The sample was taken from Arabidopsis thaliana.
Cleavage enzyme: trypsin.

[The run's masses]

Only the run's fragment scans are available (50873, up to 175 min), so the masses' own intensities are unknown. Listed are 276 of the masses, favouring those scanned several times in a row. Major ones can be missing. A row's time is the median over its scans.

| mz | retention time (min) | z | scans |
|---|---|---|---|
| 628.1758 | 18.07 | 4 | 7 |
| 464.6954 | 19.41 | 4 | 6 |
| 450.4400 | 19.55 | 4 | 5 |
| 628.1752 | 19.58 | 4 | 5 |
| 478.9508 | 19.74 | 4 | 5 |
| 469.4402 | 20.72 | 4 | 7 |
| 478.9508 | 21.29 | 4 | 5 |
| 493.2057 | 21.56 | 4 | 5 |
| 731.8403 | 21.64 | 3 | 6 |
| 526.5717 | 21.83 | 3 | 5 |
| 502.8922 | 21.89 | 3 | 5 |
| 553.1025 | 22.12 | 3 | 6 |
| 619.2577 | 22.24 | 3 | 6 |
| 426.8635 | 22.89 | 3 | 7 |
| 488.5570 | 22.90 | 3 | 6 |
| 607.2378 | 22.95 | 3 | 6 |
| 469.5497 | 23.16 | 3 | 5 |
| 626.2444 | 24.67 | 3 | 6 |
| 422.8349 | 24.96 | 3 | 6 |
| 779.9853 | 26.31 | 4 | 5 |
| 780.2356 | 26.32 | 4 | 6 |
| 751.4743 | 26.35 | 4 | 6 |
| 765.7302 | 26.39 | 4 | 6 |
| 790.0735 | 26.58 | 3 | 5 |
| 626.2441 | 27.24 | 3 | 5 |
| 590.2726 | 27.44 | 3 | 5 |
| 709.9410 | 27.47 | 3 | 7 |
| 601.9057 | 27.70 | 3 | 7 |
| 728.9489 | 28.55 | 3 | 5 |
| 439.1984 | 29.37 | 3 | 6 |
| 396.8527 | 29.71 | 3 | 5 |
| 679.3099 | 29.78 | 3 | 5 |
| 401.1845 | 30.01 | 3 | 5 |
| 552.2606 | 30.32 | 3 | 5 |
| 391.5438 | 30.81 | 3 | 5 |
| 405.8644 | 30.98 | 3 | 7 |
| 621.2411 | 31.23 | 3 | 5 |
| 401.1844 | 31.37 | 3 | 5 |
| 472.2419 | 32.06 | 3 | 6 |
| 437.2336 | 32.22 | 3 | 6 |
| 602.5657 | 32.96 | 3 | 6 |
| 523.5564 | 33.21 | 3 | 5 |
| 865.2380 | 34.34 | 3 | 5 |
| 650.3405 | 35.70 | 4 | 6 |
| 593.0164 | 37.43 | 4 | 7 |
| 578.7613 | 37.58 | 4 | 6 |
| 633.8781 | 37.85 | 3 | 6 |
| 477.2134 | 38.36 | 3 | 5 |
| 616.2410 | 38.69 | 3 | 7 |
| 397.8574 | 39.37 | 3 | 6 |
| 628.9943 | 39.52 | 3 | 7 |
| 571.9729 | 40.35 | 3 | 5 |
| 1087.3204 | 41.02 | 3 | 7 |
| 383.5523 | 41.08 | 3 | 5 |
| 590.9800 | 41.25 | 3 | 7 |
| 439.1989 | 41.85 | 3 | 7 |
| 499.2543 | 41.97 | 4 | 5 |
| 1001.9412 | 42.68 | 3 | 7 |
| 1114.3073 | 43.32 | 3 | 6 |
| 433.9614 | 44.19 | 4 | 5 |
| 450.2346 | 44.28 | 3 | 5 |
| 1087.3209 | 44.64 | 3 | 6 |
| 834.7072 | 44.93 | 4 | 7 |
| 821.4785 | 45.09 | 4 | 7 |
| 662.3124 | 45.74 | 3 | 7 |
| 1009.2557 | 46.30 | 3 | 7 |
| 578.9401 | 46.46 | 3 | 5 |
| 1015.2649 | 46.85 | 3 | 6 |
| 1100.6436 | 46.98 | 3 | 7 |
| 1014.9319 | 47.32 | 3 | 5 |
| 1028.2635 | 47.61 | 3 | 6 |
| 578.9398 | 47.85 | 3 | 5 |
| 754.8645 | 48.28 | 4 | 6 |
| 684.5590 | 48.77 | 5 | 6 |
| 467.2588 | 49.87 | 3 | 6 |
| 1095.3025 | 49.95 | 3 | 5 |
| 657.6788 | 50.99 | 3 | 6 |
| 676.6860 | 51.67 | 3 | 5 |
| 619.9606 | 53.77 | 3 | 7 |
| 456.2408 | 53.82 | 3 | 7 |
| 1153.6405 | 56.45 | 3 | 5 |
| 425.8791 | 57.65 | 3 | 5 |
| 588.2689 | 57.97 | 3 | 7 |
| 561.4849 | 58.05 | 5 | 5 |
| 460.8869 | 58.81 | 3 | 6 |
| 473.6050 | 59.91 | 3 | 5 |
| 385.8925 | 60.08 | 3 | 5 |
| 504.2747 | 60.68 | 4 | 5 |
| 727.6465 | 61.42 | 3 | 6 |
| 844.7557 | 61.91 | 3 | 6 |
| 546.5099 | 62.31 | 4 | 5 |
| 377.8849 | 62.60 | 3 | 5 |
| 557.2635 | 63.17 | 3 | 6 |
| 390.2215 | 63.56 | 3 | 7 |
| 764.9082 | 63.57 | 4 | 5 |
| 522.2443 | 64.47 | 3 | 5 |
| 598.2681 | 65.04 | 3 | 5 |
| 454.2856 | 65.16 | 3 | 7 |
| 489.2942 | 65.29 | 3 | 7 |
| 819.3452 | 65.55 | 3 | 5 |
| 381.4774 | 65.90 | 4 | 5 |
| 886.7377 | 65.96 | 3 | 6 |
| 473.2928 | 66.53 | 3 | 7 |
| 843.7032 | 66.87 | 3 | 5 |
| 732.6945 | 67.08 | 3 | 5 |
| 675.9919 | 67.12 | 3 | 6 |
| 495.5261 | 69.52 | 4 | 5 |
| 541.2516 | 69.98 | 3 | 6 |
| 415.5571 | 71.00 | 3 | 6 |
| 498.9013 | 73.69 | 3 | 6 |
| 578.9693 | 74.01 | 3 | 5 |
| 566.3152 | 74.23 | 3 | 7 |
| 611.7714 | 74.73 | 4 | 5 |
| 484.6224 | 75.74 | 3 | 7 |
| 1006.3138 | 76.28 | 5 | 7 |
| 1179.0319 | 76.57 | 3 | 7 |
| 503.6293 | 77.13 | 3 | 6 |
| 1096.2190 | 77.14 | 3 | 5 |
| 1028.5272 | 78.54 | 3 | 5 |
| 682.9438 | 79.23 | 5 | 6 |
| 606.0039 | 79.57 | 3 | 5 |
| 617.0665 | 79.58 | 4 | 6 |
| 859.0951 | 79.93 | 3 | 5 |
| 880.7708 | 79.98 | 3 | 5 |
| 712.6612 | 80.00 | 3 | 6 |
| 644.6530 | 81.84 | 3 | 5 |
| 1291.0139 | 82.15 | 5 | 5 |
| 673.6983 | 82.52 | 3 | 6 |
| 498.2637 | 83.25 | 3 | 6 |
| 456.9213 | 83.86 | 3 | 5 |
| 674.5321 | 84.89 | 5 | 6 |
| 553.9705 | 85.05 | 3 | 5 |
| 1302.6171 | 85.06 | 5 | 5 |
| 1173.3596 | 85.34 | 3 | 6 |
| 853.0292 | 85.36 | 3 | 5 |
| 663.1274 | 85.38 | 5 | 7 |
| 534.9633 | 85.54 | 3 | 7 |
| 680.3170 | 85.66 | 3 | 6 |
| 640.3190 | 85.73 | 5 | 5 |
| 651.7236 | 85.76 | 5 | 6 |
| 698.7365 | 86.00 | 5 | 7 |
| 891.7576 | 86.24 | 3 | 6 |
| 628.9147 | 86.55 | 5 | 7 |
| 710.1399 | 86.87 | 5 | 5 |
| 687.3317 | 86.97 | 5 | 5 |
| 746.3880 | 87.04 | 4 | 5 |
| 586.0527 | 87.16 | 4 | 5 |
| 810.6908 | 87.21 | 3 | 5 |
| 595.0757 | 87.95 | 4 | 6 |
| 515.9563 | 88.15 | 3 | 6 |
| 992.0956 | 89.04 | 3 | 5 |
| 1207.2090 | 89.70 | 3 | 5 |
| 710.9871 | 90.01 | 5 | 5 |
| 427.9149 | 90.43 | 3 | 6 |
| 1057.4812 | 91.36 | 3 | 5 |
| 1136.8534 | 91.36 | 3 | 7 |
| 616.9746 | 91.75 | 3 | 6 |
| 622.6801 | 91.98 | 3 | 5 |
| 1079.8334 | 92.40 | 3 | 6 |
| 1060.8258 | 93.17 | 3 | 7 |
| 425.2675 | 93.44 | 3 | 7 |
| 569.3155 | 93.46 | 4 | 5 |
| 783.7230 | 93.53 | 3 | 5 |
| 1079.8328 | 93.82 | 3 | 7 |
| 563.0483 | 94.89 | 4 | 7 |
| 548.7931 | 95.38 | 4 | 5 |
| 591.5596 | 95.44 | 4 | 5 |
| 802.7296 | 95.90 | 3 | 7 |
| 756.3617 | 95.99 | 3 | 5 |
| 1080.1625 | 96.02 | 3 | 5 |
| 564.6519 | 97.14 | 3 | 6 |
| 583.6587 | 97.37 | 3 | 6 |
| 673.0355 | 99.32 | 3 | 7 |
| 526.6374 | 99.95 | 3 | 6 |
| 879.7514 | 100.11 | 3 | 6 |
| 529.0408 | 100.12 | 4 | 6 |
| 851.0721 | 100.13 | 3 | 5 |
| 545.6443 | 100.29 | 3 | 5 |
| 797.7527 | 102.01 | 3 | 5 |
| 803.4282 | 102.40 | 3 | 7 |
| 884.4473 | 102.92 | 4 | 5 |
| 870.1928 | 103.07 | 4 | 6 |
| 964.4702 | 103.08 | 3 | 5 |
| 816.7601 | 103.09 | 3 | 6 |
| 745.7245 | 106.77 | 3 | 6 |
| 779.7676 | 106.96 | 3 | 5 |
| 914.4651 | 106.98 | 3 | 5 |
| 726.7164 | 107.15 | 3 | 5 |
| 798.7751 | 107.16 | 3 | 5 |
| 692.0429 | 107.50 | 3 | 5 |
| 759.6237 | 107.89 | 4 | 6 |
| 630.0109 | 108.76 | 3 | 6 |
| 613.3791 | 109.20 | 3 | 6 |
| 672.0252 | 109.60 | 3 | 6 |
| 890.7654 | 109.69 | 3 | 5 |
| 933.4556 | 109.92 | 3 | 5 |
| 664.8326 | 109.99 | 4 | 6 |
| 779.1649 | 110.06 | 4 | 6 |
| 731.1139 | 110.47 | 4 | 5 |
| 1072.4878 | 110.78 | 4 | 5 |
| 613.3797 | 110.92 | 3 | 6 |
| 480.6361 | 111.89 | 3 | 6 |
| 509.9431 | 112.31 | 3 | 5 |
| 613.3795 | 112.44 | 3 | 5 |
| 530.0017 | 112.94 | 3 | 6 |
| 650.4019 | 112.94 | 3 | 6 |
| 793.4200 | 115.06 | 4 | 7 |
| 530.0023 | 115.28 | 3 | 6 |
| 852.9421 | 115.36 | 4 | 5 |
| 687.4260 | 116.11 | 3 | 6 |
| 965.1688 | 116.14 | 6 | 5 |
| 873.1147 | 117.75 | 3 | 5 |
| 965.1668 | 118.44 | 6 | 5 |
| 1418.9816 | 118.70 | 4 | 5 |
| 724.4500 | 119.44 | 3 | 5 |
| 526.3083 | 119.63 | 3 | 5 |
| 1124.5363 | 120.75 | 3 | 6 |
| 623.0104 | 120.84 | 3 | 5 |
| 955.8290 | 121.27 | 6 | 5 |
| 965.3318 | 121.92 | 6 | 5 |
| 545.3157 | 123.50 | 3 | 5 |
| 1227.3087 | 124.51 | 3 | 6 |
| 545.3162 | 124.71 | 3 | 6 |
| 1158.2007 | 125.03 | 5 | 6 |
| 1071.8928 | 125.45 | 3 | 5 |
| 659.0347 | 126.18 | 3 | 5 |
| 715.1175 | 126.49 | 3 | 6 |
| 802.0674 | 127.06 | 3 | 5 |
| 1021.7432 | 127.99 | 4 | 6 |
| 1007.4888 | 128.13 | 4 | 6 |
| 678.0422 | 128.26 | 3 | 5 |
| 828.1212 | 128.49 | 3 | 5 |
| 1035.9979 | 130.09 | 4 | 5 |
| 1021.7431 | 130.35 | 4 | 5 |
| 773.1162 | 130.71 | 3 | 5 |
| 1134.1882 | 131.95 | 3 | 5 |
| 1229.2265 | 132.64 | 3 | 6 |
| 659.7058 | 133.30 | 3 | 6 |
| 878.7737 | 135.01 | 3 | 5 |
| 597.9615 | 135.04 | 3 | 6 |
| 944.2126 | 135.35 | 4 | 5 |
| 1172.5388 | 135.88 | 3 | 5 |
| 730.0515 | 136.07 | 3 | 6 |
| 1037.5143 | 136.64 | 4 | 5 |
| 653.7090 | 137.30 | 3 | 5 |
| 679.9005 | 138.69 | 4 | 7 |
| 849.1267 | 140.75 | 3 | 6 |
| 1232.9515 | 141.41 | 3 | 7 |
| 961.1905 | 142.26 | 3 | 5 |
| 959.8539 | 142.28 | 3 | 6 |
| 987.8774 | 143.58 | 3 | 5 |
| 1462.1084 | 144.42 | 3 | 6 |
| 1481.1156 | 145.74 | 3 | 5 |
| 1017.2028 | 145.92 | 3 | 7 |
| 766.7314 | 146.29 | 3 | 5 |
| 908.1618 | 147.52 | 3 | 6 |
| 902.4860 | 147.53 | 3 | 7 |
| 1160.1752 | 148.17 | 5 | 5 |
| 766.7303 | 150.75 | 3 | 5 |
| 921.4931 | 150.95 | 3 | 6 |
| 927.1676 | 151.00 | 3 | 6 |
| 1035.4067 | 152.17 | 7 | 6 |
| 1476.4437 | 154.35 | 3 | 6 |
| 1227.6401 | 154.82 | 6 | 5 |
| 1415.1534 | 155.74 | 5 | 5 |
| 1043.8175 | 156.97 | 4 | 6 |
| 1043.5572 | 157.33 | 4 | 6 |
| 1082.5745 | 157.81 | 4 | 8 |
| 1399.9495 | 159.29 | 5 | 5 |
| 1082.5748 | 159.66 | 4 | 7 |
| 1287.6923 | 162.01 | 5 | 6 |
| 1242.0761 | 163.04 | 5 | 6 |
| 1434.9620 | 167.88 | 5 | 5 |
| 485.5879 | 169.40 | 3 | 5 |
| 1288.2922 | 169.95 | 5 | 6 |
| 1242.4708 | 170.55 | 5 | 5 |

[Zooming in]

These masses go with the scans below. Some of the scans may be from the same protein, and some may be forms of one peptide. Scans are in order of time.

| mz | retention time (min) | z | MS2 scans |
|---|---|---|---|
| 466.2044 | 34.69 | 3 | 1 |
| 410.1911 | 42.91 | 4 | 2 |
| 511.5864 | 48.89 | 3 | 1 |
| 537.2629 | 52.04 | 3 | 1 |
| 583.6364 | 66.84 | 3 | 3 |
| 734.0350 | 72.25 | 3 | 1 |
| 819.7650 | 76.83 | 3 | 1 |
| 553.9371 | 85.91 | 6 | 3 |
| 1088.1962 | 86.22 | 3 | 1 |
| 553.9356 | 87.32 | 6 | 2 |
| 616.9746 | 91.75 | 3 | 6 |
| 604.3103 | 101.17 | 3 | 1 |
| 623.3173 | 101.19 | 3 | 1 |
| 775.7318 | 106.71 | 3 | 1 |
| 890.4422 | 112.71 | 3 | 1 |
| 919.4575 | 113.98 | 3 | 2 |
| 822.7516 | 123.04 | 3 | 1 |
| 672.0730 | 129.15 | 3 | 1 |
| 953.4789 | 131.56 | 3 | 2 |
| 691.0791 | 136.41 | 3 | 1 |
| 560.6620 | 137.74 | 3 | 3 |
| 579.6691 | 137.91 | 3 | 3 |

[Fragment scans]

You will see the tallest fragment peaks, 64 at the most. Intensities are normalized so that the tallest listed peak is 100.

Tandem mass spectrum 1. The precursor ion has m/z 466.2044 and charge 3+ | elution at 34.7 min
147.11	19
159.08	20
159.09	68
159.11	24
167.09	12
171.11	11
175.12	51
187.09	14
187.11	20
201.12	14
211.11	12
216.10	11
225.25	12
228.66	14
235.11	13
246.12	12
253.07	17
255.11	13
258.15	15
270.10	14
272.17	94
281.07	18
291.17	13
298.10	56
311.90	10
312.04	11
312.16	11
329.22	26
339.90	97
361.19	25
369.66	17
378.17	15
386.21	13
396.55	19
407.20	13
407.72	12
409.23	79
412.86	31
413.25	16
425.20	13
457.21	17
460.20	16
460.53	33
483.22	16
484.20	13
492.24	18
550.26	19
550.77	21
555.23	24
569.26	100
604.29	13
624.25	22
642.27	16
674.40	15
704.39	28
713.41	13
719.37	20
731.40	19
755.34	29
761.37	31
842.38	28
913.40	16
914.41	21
Possible identities: {"C[+57.0215]HSVASWC[+57.0215]HPR": 0.99}
Source protein: Transducin/WD40 repeat-like superfamily protein (TWD40-2, F4KIH8)
Peaks accounted for: 569.26 y4; 272.17 y2; 409.23 y3; 159.09 Imm-W; 298.10 b2; 175.12 y1; 460.53 parent-NH3+++; 412.86 y10+++; 755.34 y5; 842.38 y6; 555.23 b5; 159.11 SV-CO internal; 624.25 b6-H2O; 187.11 SV internal; 550.26 y9++; 457.21 y7++; 369.66 y5-NH3++; 642.27 b6; 913.40 y7; 460.20 parent-H2O+++; 258.15 SVA internal; 378.17 y5++; 270.10 a2; 484.20 b4; 171.11 VA internal

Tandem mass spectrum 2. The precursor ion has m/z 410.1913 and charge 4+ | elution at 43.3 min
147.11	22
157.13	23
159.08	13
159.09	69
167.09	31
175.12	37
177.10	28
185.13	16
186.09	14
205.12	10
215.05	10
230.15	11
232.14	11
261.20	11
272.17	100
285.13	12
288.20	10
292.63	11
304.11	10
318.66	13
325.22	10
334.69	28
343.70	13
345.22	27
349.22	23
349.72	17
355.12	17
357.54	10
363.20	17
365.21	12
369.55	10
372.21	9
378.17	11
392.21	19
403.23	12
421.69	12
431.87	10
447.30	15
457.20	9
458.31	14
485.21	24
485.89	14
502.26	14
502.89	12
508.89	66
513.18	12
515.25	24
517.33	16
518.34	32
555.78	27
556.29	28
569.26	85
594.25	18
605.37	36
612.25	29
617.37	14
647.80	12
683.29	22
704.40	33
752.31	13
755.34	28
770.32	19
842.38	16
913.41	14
Possible identities: {"LAC[+57.0215]H[+57.0215]SVASWC[+57.0215]HPR": 0.40, "[+57.0215]-LAC[+57.0215]HSVASWC[+57.0215]HPR": 0.30}
The fragments leave the site open.
Source protein: Transducin/WD40 repeat-like superfamily protein (TWD40-2, F4KIH8), if the peptide is right
Fragments explained for the first candidate: 272.17 y2; 569.26 y4; 159.09 Imm-W; 508.89 y12+++; 175.12 y1; 755.34 y5; 485.21 y11+++; 157.13 a2; 355.12 C[+57.0215]H[+57.0215] internal; 842.38 y6; 185.13 b2; 913.41 y7; 159.08 AS internal; 513.18 AC[+57.0215]H[+57.0215]S internal; 285.13 y4++; 421.69 y6++; 378.17 y5++; 431.87 y10+++; 205.12 y3++; 457.20 y7++

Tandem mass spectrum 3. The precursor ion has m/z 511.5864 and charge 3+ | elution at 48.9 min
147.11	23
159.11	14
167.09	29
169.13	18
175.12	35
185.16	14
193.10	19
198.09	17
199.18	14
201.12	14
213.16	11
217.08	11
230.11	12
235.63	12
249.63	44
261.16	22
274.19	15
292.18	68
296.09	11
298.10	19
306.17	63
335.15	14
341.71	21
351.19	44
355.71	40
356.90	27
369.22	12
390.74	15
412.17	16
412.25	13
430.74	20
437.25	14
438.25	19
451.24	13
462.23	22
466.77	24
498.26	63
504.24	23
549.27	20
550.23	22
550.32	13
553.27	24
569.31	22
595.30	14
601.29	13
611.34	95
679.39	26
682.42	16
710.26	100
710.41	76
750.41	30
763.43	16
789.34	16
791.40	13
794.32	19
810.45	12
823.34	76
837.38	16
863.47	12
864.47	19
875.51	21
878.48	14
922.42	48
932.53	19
Possible identities: {"GRHFLVIC[+57.0215]C[+57.0215]ENK": 0.99}
Source protein: Transducin/WD40 repeat-like superfamily protein (TWD40-2, F4KIH8)
Peaks accounted for: 710.26 y5; 611.34 b5; 823.34 y6; 710.41 b6; 498.26 b4; 306.17 b5++; 922.42 y7; 351.19 b3; 249.63 b4++; 355.71 b6++; 167.09 b3-H2O++; 147.11 y1; 550.23 y4; 261.16 y2; 412.17 y6++; 682.42 a6; 185.16 LV-CO internal; 412.25 b7++; 213.16 LV internal

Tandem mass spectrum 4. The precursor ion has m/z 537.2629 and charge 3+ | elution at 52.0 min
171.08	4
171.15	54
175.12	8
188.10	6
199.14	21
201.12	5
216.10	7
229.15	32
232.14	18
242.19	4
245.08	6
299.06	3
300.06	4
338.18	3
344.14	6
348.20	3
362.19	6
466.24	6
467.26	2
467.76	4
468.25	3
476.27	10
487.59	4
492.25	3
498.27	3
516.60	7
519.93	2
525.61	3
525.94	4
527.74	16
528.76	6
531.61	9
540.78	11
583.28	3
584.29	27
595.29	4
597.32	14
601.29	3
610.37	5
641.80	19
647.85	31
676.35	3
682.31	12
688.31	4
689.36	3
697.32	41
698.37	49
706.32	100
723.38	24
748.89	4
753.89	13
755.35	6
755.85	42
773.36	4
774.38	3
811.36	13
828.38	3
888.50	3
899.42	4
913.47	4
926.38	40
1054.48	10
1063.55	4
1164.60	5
Possible identities: {"VVEDLKDESEQYR": 0.99}
Source protein: hypothetical protein (AN1_LOCUS26742, A0A654GF01)
Peaks accounted for: 706.32 y11++; 171.15 a2; 755.85 y12++; 697.32 y11-H2O++; 926.38 y7; 584.29 y9++; 199.14 b2; 641.80 y10++; 527.74 y8++; 811.36 y6; 682.31 y5; 1054.48 y8; 175.12 y1; 245.08 ED internal; 466.24 y3; 344.14 VED internal; 595.29 y4; 242.19 LK internal; 338.18 y2

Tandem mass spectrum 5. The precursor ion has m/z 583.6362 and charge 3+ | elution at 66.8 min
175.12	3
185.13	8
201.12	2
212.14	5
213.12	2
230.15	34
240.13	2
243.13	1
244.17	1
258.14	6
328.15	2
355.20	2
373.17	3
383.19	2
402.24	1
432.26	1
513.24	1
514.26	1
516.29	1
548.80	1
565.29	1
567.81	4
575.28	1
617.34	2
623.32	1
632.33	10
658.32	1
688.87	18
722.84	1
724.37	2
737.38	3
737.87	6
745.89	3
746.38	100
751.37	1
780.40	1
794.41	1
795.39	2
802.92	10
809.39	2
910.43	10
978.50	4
Possible identities: {"[+57.0215]-SLDIERPTYTNLNR": 0.85}
Source protein: Tubulin alpha-5 chain (TUBA5, B9DHQ0)
Peaks accounted for: 746.38 y12++; 230.15 a2; 688.87 y11++; 802.92 y13++; 632.33 y10++; 258.14 b2; 737.87 y12-NH3++; 567.81 y9++; 978.50 y8; 373.17 b3; 737.38 y12-H2O++; 175.12 y1; 617.34 y5; 240.13 b2-H2O; 514.26 DIER internal; 243.13 IE internal; 780.40 y6; 402.24 y3; 516.29 y4; 623.32 y10-H2O++; 794.41 y13-NH3++

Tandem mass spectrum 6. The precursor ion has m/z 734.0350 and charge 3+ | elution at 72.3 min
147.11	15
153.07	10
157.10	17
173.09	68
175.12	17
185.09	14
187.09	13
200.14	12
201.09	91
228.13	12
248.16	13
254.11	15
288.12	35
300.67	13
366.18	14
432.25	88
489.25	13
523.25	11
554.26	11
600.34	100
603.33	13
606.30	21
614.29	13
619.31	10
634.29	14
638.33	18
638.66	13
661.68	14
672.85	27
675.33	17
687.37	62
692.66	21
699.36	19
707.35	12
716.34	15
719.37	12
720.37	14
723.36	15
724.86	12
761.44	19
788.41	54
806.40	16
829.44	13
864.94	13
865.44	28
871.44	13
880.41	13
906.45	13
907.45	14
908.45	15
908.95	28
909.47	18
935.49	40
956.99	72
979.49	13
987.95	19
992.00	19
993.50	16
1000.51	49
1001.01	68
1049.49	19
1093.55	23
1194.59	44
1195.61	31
Possible identities: {"AESPSAVNHLTSAFTSPAPSTK": 0.99}
Source protein: Transducin/WD40 repeat-like superfamily protein (TWD40-2, F4KIH8)
Peaks accounted for: 600.34 y6; 201.09 b2; 432.25 y4; 956.99 y19++; 173.09 a2; 1001.01 y20++ M+1; 687.37 y7; 788.41 y8; 1000.51 y20++; 935.49 y9; 288.12 b3; 1093.55 y11; 606.30 PSAVNH internal; 992.00 y20-NH3++; 638.33 y19+++; 157.10 SP-CO internal; 147.11 y1; 185.09 SP internal; 248.16 y2; 829.44 y16++; 300.67 y6++

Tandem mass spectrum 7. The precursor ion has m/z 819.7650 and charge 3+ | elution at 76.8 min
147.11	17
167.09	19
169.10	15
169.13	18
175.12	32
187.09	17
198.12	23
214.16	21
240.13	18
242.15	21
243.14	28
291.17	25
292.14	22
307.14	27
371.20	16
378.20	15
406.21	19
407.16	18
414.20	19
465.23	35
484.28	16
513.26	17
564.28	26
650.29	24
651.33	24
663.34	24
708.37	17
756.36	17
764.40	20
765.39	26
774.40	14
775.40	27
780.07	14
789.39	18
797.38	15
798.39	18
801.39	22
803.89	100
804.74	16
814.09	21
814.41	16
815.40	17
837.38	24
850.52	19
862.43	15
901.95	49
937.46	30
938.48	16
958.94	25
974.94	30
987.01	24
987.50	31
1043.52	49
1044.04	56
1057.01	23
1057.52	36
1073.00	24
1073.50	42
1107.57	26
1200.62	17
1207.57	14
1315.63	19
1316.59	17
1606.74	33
Possible identities: no reliable match

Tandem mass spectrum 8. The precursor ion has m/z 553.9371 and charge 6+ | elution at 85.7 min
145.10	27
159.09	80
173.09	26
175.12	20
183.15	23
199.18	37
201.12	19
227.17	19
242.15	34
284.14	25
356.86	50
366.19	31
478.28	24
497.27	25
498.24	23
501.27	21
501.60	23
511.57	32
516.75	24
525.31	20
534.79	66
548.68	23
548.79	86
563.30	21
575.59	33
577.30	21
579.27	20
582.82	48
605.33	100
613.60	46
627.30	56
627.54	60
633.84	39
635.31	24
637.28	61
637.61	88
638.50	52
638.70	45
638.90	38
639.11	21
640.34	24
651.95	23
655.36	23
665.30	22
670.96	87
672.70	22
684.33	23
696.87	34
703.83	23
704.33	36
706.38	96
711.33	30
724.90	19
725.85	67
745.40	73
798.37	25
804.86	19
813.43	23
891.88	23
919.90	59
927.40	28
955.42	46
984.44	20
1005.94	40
Possible identities: {"IQVHPTHPWLVTADDSDHVSVWNWEH[+57.0215]R": 0.60, "IQVHPTHPWLVTADDSDHVSVWNWE[+57.0215]HR": 0.15}
The fragments leave the site open.
Source protein: Transducin/WD40 repeat-like superfamily protein (TWD40-2, F4KIH8), if the peptide is right
Fragments explained for the first candidate: 605.33 b10++; 637.61 y15+++ M+1; 670.96 y16+++; 548.79 b9++; 159.09 Imm-W; 637.28 y15+++; 919.90 y14++; 955.42 y15++; 613.60 y14+++; 1005.94 y16++; 704.33 y10++ M+1; 242.15 b2; 696.87 b12-NH3++; 366.19 b9+++; 798.37 y5; 478.28 b4; 635.31 y9++; 684.33 y4; 813.43 b7; 703.83 y10++; 498.24 y3; 984.44 y6; 175.12 y1; 804.86 y12++

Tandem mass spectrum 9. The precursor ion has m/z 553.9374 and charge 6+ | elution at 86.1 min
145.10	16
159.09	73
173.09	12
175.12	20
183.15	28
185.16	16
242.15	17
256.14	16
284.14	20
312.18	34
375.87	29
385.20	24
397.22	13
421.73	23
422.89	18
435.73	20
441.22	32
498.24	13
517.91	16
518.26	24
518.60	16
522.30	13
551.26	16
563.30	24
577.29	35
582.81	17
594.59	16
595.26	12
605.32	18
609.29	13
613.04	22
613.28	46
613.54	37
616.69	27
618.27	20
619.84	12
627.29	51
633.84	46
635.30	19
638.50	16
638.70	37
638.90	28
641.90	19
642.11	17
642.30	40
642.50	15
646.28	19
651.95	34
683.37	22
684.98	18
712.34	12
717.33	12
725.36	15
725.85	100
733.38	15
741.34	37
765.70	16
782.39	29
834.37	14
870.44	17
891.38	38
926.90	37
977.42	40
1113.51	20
Possible identities: {"IQVHPTH[+57.0215]PWLVTADDSDHVSVWNWEHR": 0.35, "IQVH[+57.0215]PTHPWLVTADDSDHVSVWNWEHR": 0.35}
The fragments leave the site open.
Source protein: Transducin/WD40 repeat-like superfamily protein (TWD40-2, F4KIH8), if the peptide is right
Fragments explained for the first candidate: 159.09 Imm-W; 627.29 y4; 633.84 b10++; 977.42 y16++; 891.38 y14++; 926.90 y15++; 741.34 y5; 577.29 b9++; 312.18 y2; 651.95 y16+++; 441.22 y3; 385.20 b9+++; 683.37 b11++; 284.14 PW internal; 618.27 y15+++; 175.12 y1; 435.73 b7++; 1113.51 y8; 684.98 y17+++; 422.89 b10+++; 870.44 b7; 242.15 b2; 594.59 y14+++; 256.14 PW-CO internal; 145.10 TA-CO internal; 397.22 PWL internal; 609.29 y4-H2O; 173.09 TA internal

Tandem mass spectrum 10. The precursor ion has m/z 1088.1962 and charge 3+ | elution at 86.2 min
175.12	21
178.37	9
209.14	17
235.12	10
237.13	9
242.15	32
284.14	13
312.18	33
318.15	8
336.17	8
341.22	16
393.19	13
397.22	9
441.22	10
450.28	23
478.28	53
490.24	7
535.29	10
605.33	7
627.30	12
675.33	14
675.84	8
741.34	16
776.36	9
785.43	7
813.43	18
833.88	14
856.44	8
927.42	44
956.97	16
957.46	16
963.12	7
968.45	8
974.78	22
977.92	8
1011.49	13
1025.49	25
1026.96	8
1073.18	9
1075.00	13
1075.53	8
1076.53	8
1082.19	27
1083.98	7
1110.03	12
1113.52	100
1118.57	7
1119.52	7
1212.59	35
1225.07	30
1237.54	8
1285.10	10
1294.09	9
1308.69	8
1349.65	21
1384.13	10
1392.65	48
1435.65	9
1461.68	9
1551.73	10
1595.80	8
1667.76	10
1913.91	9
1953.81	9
Possible identities: {"IQVHPTHPWLVTADDSDHVSVWNWEHR picked at isotope +1": 0.99}
Source protein: Transducin/WD40 repeat-like superfamily protein (TWD40-2, F4KIH8)
Peaks accounted for: 1113.52 y8; 478.28 b4; 1392.65 y23++; 927.42 y6; 1212.59 y9; 312.18 y2; 242.15 b2; 1225.07 y20++; 1082.19 parent-NH3+++; 1025.49 b18++; 450.28 a4; 175.12 y1; 1349.65 y10; 813.43 b7; 341.22 b3; 956.97 b17++; 741.34 y5; 675.33 y10++; 833.88 y13++; 1075.00 y18-NH3++; 284.14 PW internal; 1110.03 b20-NH3++; 627.30 y4; 235.12 HP internal; 1285.10 y21-NH3++; 1551.73 y12; 441.22 y3; 1384.13 y23-NH3++; 776.36 y12++; 397.22 PWL internal; 336.17 HPT internal; 1026.96 y17++; 318.15 HPT-H2O internal; 605.33 b10++

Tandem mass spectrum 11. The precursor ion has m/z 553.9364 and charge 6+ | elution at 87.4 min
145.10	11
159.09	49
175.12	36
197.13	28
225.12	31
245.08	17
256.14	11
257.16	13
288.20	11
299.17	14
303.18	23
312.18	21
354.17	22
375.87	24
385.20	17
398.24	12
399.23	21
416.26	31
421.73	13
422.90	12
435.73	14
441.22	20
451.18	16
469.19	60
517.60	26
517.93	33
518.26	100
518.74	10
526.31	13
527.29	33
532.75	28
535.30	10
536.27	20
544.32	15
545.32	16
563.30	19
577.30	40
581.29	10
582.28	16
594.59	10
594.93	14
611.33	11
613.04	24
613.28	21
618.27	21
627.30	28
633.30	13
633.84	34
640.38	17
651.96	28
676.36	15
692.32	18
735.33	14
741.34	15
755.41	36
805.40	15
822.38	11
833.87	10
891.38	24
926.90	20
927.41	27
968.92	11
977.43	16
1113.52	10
Possible identities: {"[+57.0215]-IQVHPTHPWLVTADDSDHVSVWNWEHR": 0.65}
Source protein: Transducin/WD40 repeat-like superfamily protein (TWD40-2, F4KIH8), if the peptide is right
Peaks accounted for: 518.26 b4-NH3; 159.09 Imm-W; 577.30 b9++; 175.12 y1; 633.84 b10++; 651.96 y16+++; 627.30 y4; 927.41 y6; 891.38 y14++; 618.27 y15+++; 312.18 y2; 441.22 y3; 926.90 y15++; 385.20 b9+++; 977.43 y16++; 741.34 y5; 435.73 b7++; 299.17 b2; 594.93 y14+++ M+1; 398.24 b3; 422.90 b10+++; 968.92 y16-NH3++; 535.30 b4; 833.87 y13++; 1113.52 y8; 594.59 y14+++

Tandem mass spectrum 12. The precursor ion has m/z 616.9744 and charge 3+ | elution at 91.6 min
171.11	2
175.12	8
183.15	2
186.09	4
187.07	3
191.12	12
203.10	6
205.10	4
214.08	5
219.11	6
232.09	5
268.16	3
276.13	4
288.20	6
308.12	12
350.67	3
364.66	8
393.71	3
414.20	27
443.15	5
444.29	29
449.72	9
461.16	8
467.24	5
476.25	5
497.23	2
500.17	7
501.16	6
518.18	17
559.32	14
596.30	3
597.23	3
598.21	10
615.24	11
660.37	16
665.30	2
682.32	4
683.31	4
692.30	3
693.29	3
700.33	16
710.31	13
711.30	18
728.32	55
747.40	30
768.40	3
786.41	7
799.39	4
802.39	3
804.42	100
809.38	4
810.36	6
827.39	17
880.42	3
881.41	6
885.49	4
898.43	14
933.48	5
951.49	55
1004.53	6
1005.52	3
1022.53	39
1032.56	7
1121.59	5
Possible identities: {"SSGGD[+57.0215]GPLVAFGSTDGVIR": 0.35, "[+57.0215]-SSGGDGPLVAFGSTDGVIR": 0.15}
The fragments leave the site open.
Source protein: Transducin/WD40 repeat-like superfamily protein (TWD40-2, F4KIH8), if the peptide is right
Fragments explained for the first candidate: 804.42 y8; 951.49 y9; 728.32 b8; 1022.53 y10; 747.40 y7; 444.29 y4; 827.39 b9; 518.18 b6; 700.33 a8; 660.37 y6; 559.32 y5; 898.43 b10; 710.31 b8-H2O; 191.12 AF-CO internal; 615.24 b7; 461.16 b5; 175.12 y1; 786.41 y8-H2O; 500.17 b6-H2O; 219.11 AF internal; 288.20 y2; 476.25 y9++; 933.48 y9-H2O; 232.09 b3; 443.15 b5-H2O; 1121.59 y11; 467.24 y9-H2O++; 214.08 b3-H2O; 799.39 a9; 205.10 FG internal; 276.13 AFG internal; 809.38 b9-H2O; 880.42 b10-H2O; 393.71 y8-H2O++; 268.16 GPL internal; 597.23 b7-H2O; 171.11 VA internal

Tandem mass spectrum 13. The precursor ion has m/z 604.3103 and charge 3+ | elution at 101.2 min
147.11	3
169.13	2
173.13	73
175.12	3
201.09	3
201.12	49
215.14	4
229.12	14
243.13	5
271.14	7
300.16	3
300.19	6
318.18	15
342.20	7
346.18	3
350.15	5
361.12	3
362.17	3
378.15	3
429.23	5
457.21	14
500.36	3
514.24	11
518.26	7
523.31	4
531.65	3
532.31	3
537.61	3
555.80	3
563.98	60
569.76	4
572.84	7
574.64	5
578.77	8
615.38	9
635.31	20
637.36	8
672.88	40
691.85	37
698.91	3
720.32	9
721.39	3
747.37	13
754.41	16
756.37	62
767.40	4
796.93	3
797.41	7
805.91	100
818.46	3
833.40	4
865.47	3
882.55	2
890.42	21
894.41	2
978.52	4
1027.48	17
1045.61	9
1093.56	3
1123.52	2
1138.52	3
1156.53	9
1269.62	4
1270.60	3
Possible identities: {"SLVEIIEHGLSDENQK": 0.99}
Source protein: hypothetical protein (AN1_LOCUS26742, A0A654GF01)
Peaks accounted for: 805.91 y14++; 173.13 a2; 756.37 y13++; 201.12 b2; 691.85 y12++; 890.42 y8; 635.31 y11++; 1027.48 y9; 229.12 VE internal; 747.37 y13-H2O++; 514.24 y9++; 1156.53 y10; 720.32 y6; 578.77 y10++; 518.26 y4; 342.20 LVE internal; 300.19 b3; 243.13 EI internal; 429.23 b4; 215.14 EI-CO internal; 569.76 y10-H2O++; 833.40 y7; 1269.62 y11; 978.52 b9; 147.11 y1; 1138.52 y10-H2O

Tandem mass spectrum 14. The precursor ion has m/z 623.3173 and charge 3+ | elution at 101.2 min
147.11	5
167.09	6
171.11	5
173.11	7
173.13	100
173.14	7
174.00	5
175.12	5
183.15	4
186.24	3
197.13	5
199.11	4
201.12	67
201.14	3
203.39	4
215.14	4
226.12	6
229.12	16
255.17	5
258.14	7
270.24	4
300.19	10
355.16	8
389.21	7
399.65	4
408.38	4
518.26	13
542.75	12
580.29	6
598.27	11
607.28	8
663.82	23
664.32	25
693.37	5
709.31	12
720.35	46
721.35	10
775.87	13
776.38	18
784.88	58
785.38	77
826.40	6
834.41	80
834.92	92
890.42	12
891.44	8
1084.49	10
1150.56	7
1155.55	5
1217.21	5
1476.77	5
Against scan 13, this peptide measures about 57.02 Da heavier. The peaks in common include that scan's b2, b3, y1, y4 and y8. Shifted by that mass, divided by the ion's charge: that scan's y9 to 1084.49, y9++ to 542.75, y10++ to 607.28, y11++ to 663.82, y12++ to 720.35.
Possible identities: {"SLVEIIEH[+57.0215]GLSDENQK": 0.70}
Source protein: hypothetical protein (AN1_LOCUS26742, A0A654GF01), if the peptide is right
Peaks accounted for: 173.13 a2; 834.92 y14++ M+1; 834.41 y14++; 785.38 y13++ M+1; 201.12 b2; 784.88 y13++; 720.35 y12++; 664.32 y11++ M+1; 663.82 y11++; 776.38 y13-NH3++; 229.12 VE internal; 518.26 y4; 775.87 y13-H2O++; 542.75 y9++; 890.42 y8; 598.27 y10-H2O++; 1084.49 y9; 300.19 b3; 607.28 y10++; 258.14 y2-NH3; 389.21 y3; 147.11 y1; 171.11 GL internal

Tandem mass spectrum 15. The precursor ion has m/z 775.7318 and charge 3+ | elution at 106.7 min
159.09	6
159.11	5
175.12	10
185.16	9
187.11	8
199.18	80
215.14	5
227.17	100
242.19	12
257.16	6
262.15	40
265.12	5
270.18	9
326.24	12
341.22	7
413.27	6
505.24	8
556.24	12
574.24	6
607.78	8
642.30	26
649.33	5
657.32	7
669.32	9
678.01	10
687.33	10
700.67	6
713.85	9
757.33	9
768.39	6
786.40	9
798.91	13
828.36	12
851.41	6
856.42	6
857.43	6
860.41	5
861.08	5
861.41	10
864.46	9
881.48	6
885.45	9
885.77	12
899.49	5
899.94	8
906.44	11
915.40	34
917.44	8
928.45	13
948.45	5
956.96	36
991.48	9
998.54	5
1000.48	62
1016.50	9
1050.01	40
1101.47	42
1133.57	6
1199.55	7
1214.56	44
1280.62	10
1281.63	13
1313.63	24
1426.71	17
Possible identities: {"LLVSGGSDGLLVLWSADHGADSR": 0.99}
Source protein: Transducin/WD40 repeat-like superfamily protein (TWD40-2, F4KIH8)
Peaks accounted for: 227.17 b2; 199.18 a2; 1000.48 y20++; 1214.56 y11; 1101.47 y10; 262.15 y2; 1050.01 y21++; 956.96 y19++; 915.40 y9; 642.30 y6; 1313.63 y12; 1426.71 y13; 928.45 y18++; 798.91 y15++; 326.24 b3; 828.36 y8; 175.12 y1; 757.33 y7; 786.40 b9; 713.85 y13++; 991.48 y20-H2O++; 505.24 y5; 899.94 y17++; 187.11 VS internal; 607.78 y11++; 657.32 y12++; 159.09 Imm-W; 413.27 b4; 768.39 b9-H2O; 881.48 b10-H2O; 856.42 y16++; 899.49 b10; 159.11 VS-CO internal; 948.45 y19-NH3++

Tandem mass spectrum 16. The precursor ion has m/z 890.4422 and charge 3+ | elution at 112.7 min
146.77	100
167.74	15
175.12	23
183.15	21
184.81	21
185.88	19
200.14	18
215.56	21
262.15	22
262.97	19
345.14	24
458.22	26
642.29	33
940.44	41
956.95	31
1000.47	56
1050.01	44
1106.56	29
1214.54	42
Compared with scan 15, this peptide measures about 344.13 Da heavier. Recurring here: scan 15's y1, y2, y6, y11, y19++, y20++ and y21++.
Possible identities: {"SGEALLVSGGSDGLLVLWSADHGADSR": 0.90}
Source protein: Transducin/WD40 repeat-like superfamily protein (TWD40-2, F4KIH8)
Peaks accounted for: 1000.47 y20++; 1050.01 y21++; 1214.54 y11; 642.29 y6; 956.95 y19++; 1106.56 y22++; 458.22 b5; 345.14 b4; 175.12 y1; 262.15 y2

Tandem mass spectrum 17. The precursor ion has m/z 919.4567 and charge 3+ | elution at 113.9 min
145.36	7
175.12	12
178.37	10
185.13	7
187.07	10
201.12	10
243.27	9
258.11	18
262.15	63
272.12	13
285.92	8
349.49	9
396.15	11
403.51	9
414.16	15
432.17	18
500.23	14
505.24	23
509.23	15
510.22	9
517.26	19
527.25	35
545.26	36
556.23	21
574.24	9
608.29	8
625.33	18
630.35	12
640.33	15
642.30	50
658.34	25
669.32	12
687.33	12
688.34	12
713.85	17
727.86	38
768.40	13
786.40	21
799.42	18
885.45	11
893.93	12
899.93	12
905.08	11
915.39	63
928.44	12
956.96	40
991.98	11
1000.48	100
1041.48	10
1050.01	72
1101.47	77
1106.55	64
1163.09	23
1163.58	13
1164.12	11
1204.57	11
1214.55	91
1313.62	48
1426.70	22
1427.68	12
Compared with scan 16, this peptide measures about 87.04 Da heavier. Shared peaks include that scan's y1, y2, y6, y11, y19++, y20++, y21++ and y22++. Moved by the same mass: scan 16's b5 to 545.26 (b6 here).
Possible identities: {"SSGEALLVSGGSDGLLVLWSADHGADSR": 0.99}
Source protein: Transducin/WD40 repeat-like superfamily protein (TWD40-2, F4KIH8)
Peaks accounted for: 1000.48 y20++; 1214.55 y11; 1101.47 y10; 1050.01 y21++; 1106.55 y22++; 262.15 y2; 915.39 y9; 642.30 y6; 1313.62 y12; 956.96 y19++; 545.26 b6; 527.25 b6-H2O; 658.34 b7; 1163.09 y23++; 505.24 y5; 1426.70 y13; 517.26 a6; 432.17 b5; 258.11 GEA internal; 713.85 y13++; 640.33 b7-H2O; 414.16 b5-H2O; 928.44 y18++; 899.93 y17++; 175.12 y1; 1041.48 y21-NH3++; 187.07 GE internal; 185.13 AL internal

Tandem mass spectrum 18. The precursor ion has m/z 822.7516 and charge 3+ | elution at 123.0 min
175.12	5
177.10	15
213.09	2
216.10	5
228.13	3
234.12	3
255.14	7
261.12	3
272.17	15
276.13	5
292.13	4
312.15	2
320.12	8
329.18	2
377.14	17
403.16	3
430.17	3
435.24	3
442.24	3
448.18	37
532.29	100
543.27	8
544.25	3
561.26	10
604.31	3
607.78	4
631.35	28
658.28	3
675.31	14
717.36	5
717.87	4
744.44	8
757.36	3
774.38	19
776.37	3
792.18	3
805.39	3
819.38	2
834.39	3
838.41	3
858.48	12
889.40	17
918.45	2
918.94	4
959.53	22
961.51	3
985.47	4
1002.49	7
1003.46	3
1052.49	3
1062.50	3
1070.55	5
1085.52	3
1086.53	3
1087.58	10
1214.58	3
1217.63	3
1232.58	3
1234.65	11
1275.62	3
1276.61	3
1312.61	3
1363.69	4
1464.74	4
Possible identities: {"[+57.0215]-FDGAINVDITEFQTNLVPYPR": 0.65, "FD[+57.0215]GAINVDITEFQTNLVPYPR": 0.05}
The fragments leave the site open.
Source protein: Tubulin alpha-5 chain (TUBA5, B9DHQ0) (or a close relative), if the peptide is right
Fragments explained for the first candidate: 532.29 y4; 448.18 b4; 631.35 y5; 959.53 y8; 774.38 b7; 377.14 b3; 889.40 b8; 272.17 y2; 177.10 a1; 675.31 b6; 858.48 y7; 1234.65 y10; 561.26 b5; 1087.58 y9; 744.44 y6; 320.12 b2; 255.14 y2-NH3; 1002.49 b9; 276.13 FQ internal; 216.10 TN internal; 1070.55 y9-NH3; 175.12 y1; 985.47 b9-NH3; 1363.69 y11; 292.13 a2; 1464.74 y12; 435.24 y3; 228.13 IN internal; 838.41 y14-NH3++; 430.17 b4-H2O; 1232.58 b11; 1086.53 b10-H2O M+1; 1085.52 b10-H2O; 1217.63 y10-NH3; 658.28 b6-NH3; 261.12 PY internal; 329.18 TNL internal

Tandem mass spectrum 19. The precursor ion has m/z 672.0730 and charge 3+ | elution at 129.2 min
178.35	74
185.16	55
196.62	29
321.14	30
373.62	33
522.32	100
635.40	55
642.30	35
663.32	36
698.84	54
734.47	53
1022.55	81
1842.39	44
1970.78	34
Possible identities: {"IVQQIAILIGC[+57.0215]AVLPHLR": 0.60}
Source protein: hypothetical protein (AN1_LOCUS26742, A0A654GF01), if the peptide is right
Peaks accounted for: 522.32 y4; 1022.55 y9; 185.16 a2; 635.40 y5; 734.47 y6

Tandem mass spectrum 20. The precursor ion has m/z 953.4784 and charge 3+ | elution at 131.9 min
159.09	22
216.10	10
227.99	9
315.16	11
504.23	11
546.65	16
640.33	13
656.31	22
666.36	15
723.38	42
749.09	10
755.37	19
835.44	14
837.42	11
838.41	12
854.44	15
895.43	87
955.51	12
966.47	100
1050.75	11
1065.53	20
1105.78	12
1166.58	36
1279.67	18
Possible identities: not identified

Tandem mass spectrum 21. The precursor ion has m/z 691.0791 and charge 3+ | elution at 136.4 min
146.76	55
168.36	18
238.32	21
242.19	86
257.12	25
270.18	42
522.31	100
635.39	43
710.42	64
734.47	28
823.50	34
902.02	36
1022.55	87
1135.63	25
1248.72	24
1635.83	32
Possible identities: {"[+57.0215]-IVQQIAILIGC[+57.0215]AVLPHLR": 0.40}
Source protein: hypothetical protein (AN1_LOCUS26742, A0A654GF01), if the peptide is right
Peaks accounted for: 522.31 y4; 1022.55 y9; 242.19 a2; 710.42 b6; 635.39 y5; 270.18 b2; 823.50 b7; 734.47 y6; 1135.63 y10; 257.12 QQ internal; 1248.72 y11

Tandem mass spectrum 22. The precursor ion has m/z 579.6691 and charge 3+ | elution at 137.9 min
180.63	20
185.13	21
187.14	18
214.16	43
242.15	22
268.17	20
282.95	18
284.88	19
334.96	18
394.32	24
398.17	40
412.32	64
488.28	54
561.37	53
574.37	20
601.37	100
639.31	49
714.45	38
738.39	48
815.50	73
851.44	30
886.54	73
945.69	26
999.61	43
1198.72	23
Possible identities: {"AIGPQD[+57.0215]VLATLLNNLK": 0.35, "[+57.0215]-AIGPQDVLATLLNNLK": 0.20}
The fragments leave the site open.
Source protein: hypothetical protein (AN1_LOCUS26742, A0A654GF01), if the peptide is right
Fragments explained for the first candidate: 601.37 y5; 886.54 y8; 815.50 y7; 488.28 y4; 639.31 b6; 738.39 b7; 999.61 y9; 214.16 a3; 398.17 PQD[+57.0215] internal; 714.45 y6; 242.15 b3; 185.13 b2; 268.17 IGP internal

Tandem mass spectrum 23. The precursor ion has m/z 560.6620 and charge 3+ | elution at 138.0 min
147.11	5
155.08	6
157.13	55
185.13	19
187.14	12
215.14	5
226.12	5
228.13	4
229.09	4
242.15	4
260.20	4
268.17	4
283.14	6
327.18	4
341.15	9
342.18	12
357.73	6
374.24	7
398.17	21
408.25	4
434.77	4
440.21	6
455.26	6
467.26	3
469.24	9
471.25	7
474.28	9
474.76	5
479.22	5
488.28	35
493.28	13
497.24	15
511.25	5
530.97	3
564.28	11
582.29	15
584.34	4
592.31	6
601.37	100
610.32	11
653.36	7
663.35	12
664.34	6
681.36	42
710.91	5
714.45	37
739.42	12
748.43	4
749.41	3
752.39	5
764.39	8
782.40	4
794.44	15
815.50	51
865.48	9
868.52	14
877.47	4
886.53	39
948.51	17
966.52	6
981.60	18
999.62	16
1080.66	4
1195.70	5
Possible identities: {"AIGPQDVLATLLNNLK": 0.99}
Source protein: hypothetical protein (AN1_LOCUS26742, A0A654GF01)
Peaks accounted for: 601.37 y5; 157.13 a2; 815.50 y7; 681.36 b7; 886.53 y8; 714.45 y6; 488.28 y4; 398.17 GPQD internal; 185.13 b2; 981.60 y9-H2O; 948.51 b10-H2O; 999.62 y9; 582.29 b6; 794.44 b8; 868.52 y8-H2O; 663.35 b7-H2O; 739.42 y14-H2O++; 187.14 TL-CO internal; 342.18 LNN internal; 564.28 b6-H2O; 865.48 b9; 341.15 PQD internal; 374.24 y3; 471.25 y4-NH3; 653.36 a7; 966.52 b10; 357.73 y6++; 455.26 LLNN internal; 283.14 GPQ internal; 155.08 GP internal; 440.21 PQDV internal; 1195.70 y11-H2O; 147.11 y1; 226.12 PQ internal; 215.14 TL internal; 710.91 y13-H2O++; 268.17 IGP internal; 748.43 y14++; 584.34 y5-NH3; 408.25 y7++; 229.09 NN internal; 242.15 b3; 228.13 LN internal; 434.77 y8-H2O++; 260.20 y2; 467.26 b5

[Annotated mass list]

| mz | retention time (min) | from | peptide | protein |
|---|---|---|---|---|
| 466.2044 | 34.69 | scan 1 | C[+57.0215]HSVASWC[+57.0215]HPR | TWD40-2 |
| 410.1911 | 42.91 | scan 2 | LAC[+57.0215]H[+57.0215]SVASWC[+57.0215]HPR (only a guess) | TWD40-2, if the peptide is right |
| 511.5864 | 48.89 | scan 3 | GRHFLVIC[+57.0215]C[+57.0215]ENK | TWD40-2 |
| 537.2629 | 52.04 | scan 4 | VVEDLKDESEQYR | hypothetical protein (A0A654GF01) |
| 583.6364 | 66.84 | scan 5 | [+57.0215]-SLDIERPTYTNLNR | TUBA5 |
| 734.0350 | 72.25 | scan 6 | AESPSAVNHLTSAFTSPAPSTK | TWD40-2 |
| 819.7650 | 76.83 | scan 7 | unlabelled | - |
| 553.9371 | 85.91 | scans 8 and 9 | IQVHPTHPWLVTADDSDHVSVWNWEH[+57.0215]R (uncertain) | TWD40-2, if the peptide is right |
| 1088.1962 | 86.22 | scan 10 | IQVHPTHPWLVTADDSDHVSVWNWEHR picked at isotope +1 | TWD40-2 |
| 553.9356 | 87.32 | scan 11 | [+57.0215]-IQVHPTHPWLVTADDSDHVSVWNWEHR (uncertain) | TWD40-2, if the peptide is right |
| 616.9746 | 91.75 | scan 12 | SSGGD[+57.0215]GPLVAFGSTDGVIR (only a guess) | TWD40-2, if the peptide is right |
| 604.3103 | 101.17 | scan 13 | SLVEIIEHGLSDENQK | hypothetical protein (A0A654GF01) |
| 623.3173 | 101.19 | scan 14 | SLVEIIEH[+57.0215]GLSDENQK (uncertain) | hypothetical protein (A0A654GF01), if the peptide is right |
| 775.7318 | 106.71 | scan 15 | LLVSGGSDGLLVLWSADHGADSR | TWD40-2 |
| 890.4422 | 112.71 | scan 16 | SGEALLVSGGSDGLLVLWSADHGADSR | TWD40-2 |
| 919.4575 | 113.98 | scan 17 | SSGEALLVSGGSDGLLVLWSADHGADSR | TWD40-2 |
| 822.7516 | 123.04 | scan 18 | [+57.0215]-FDGAINVDITEFQTNLVPYPR (uncertain) | TUBA5 (or a close relative), if the peptide is right |
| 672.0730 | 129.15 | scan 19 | IVQQIAILIGC[+57.0215]AVLPHLR (uncertain) | hypothetical protein (A0A654GF01), if the peptide is right |
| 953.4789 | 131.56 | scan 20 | unlabelled | - |
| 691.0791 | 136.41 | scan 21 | [+57.0215]-IVQQIAILIGC[+57.0215]AVLPHLR (only a guess) | hypothetical protein (A0A654GF01), if the peptide is right |
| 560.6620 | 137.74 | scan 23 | AIGPQDVLATLLNNLK | hypothetical protein (A0A654GF01) |
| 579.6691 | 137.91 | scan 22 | AIGPQD[+57.0215]VLATLLNNLK (only a guess) | hypothetical protein (A0A654GF01), if the peptide is right |

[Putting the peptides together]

- Scans 1, 3, 6, 10, 15, 16 and 17: 7 peptides of Transducin/WD40 repeat-like superfamily protein (TWD40-2, F4KIH8). These scans cover residues 17-43, 110-143, 224-251 and 312-322 of its 1377 residues. Scans 2, 8, 9, 11 and 12 may belong here too.
- Scans 4, 13 and 23: 3 peptides of hypothetical protein (AN1_LOCUS26742, A0A654GF01). These scans cover residues 650-665, 818-830 and 1053-1068 of its 1270 residues. Scans 14, 19, 21 and 22 may belong here too.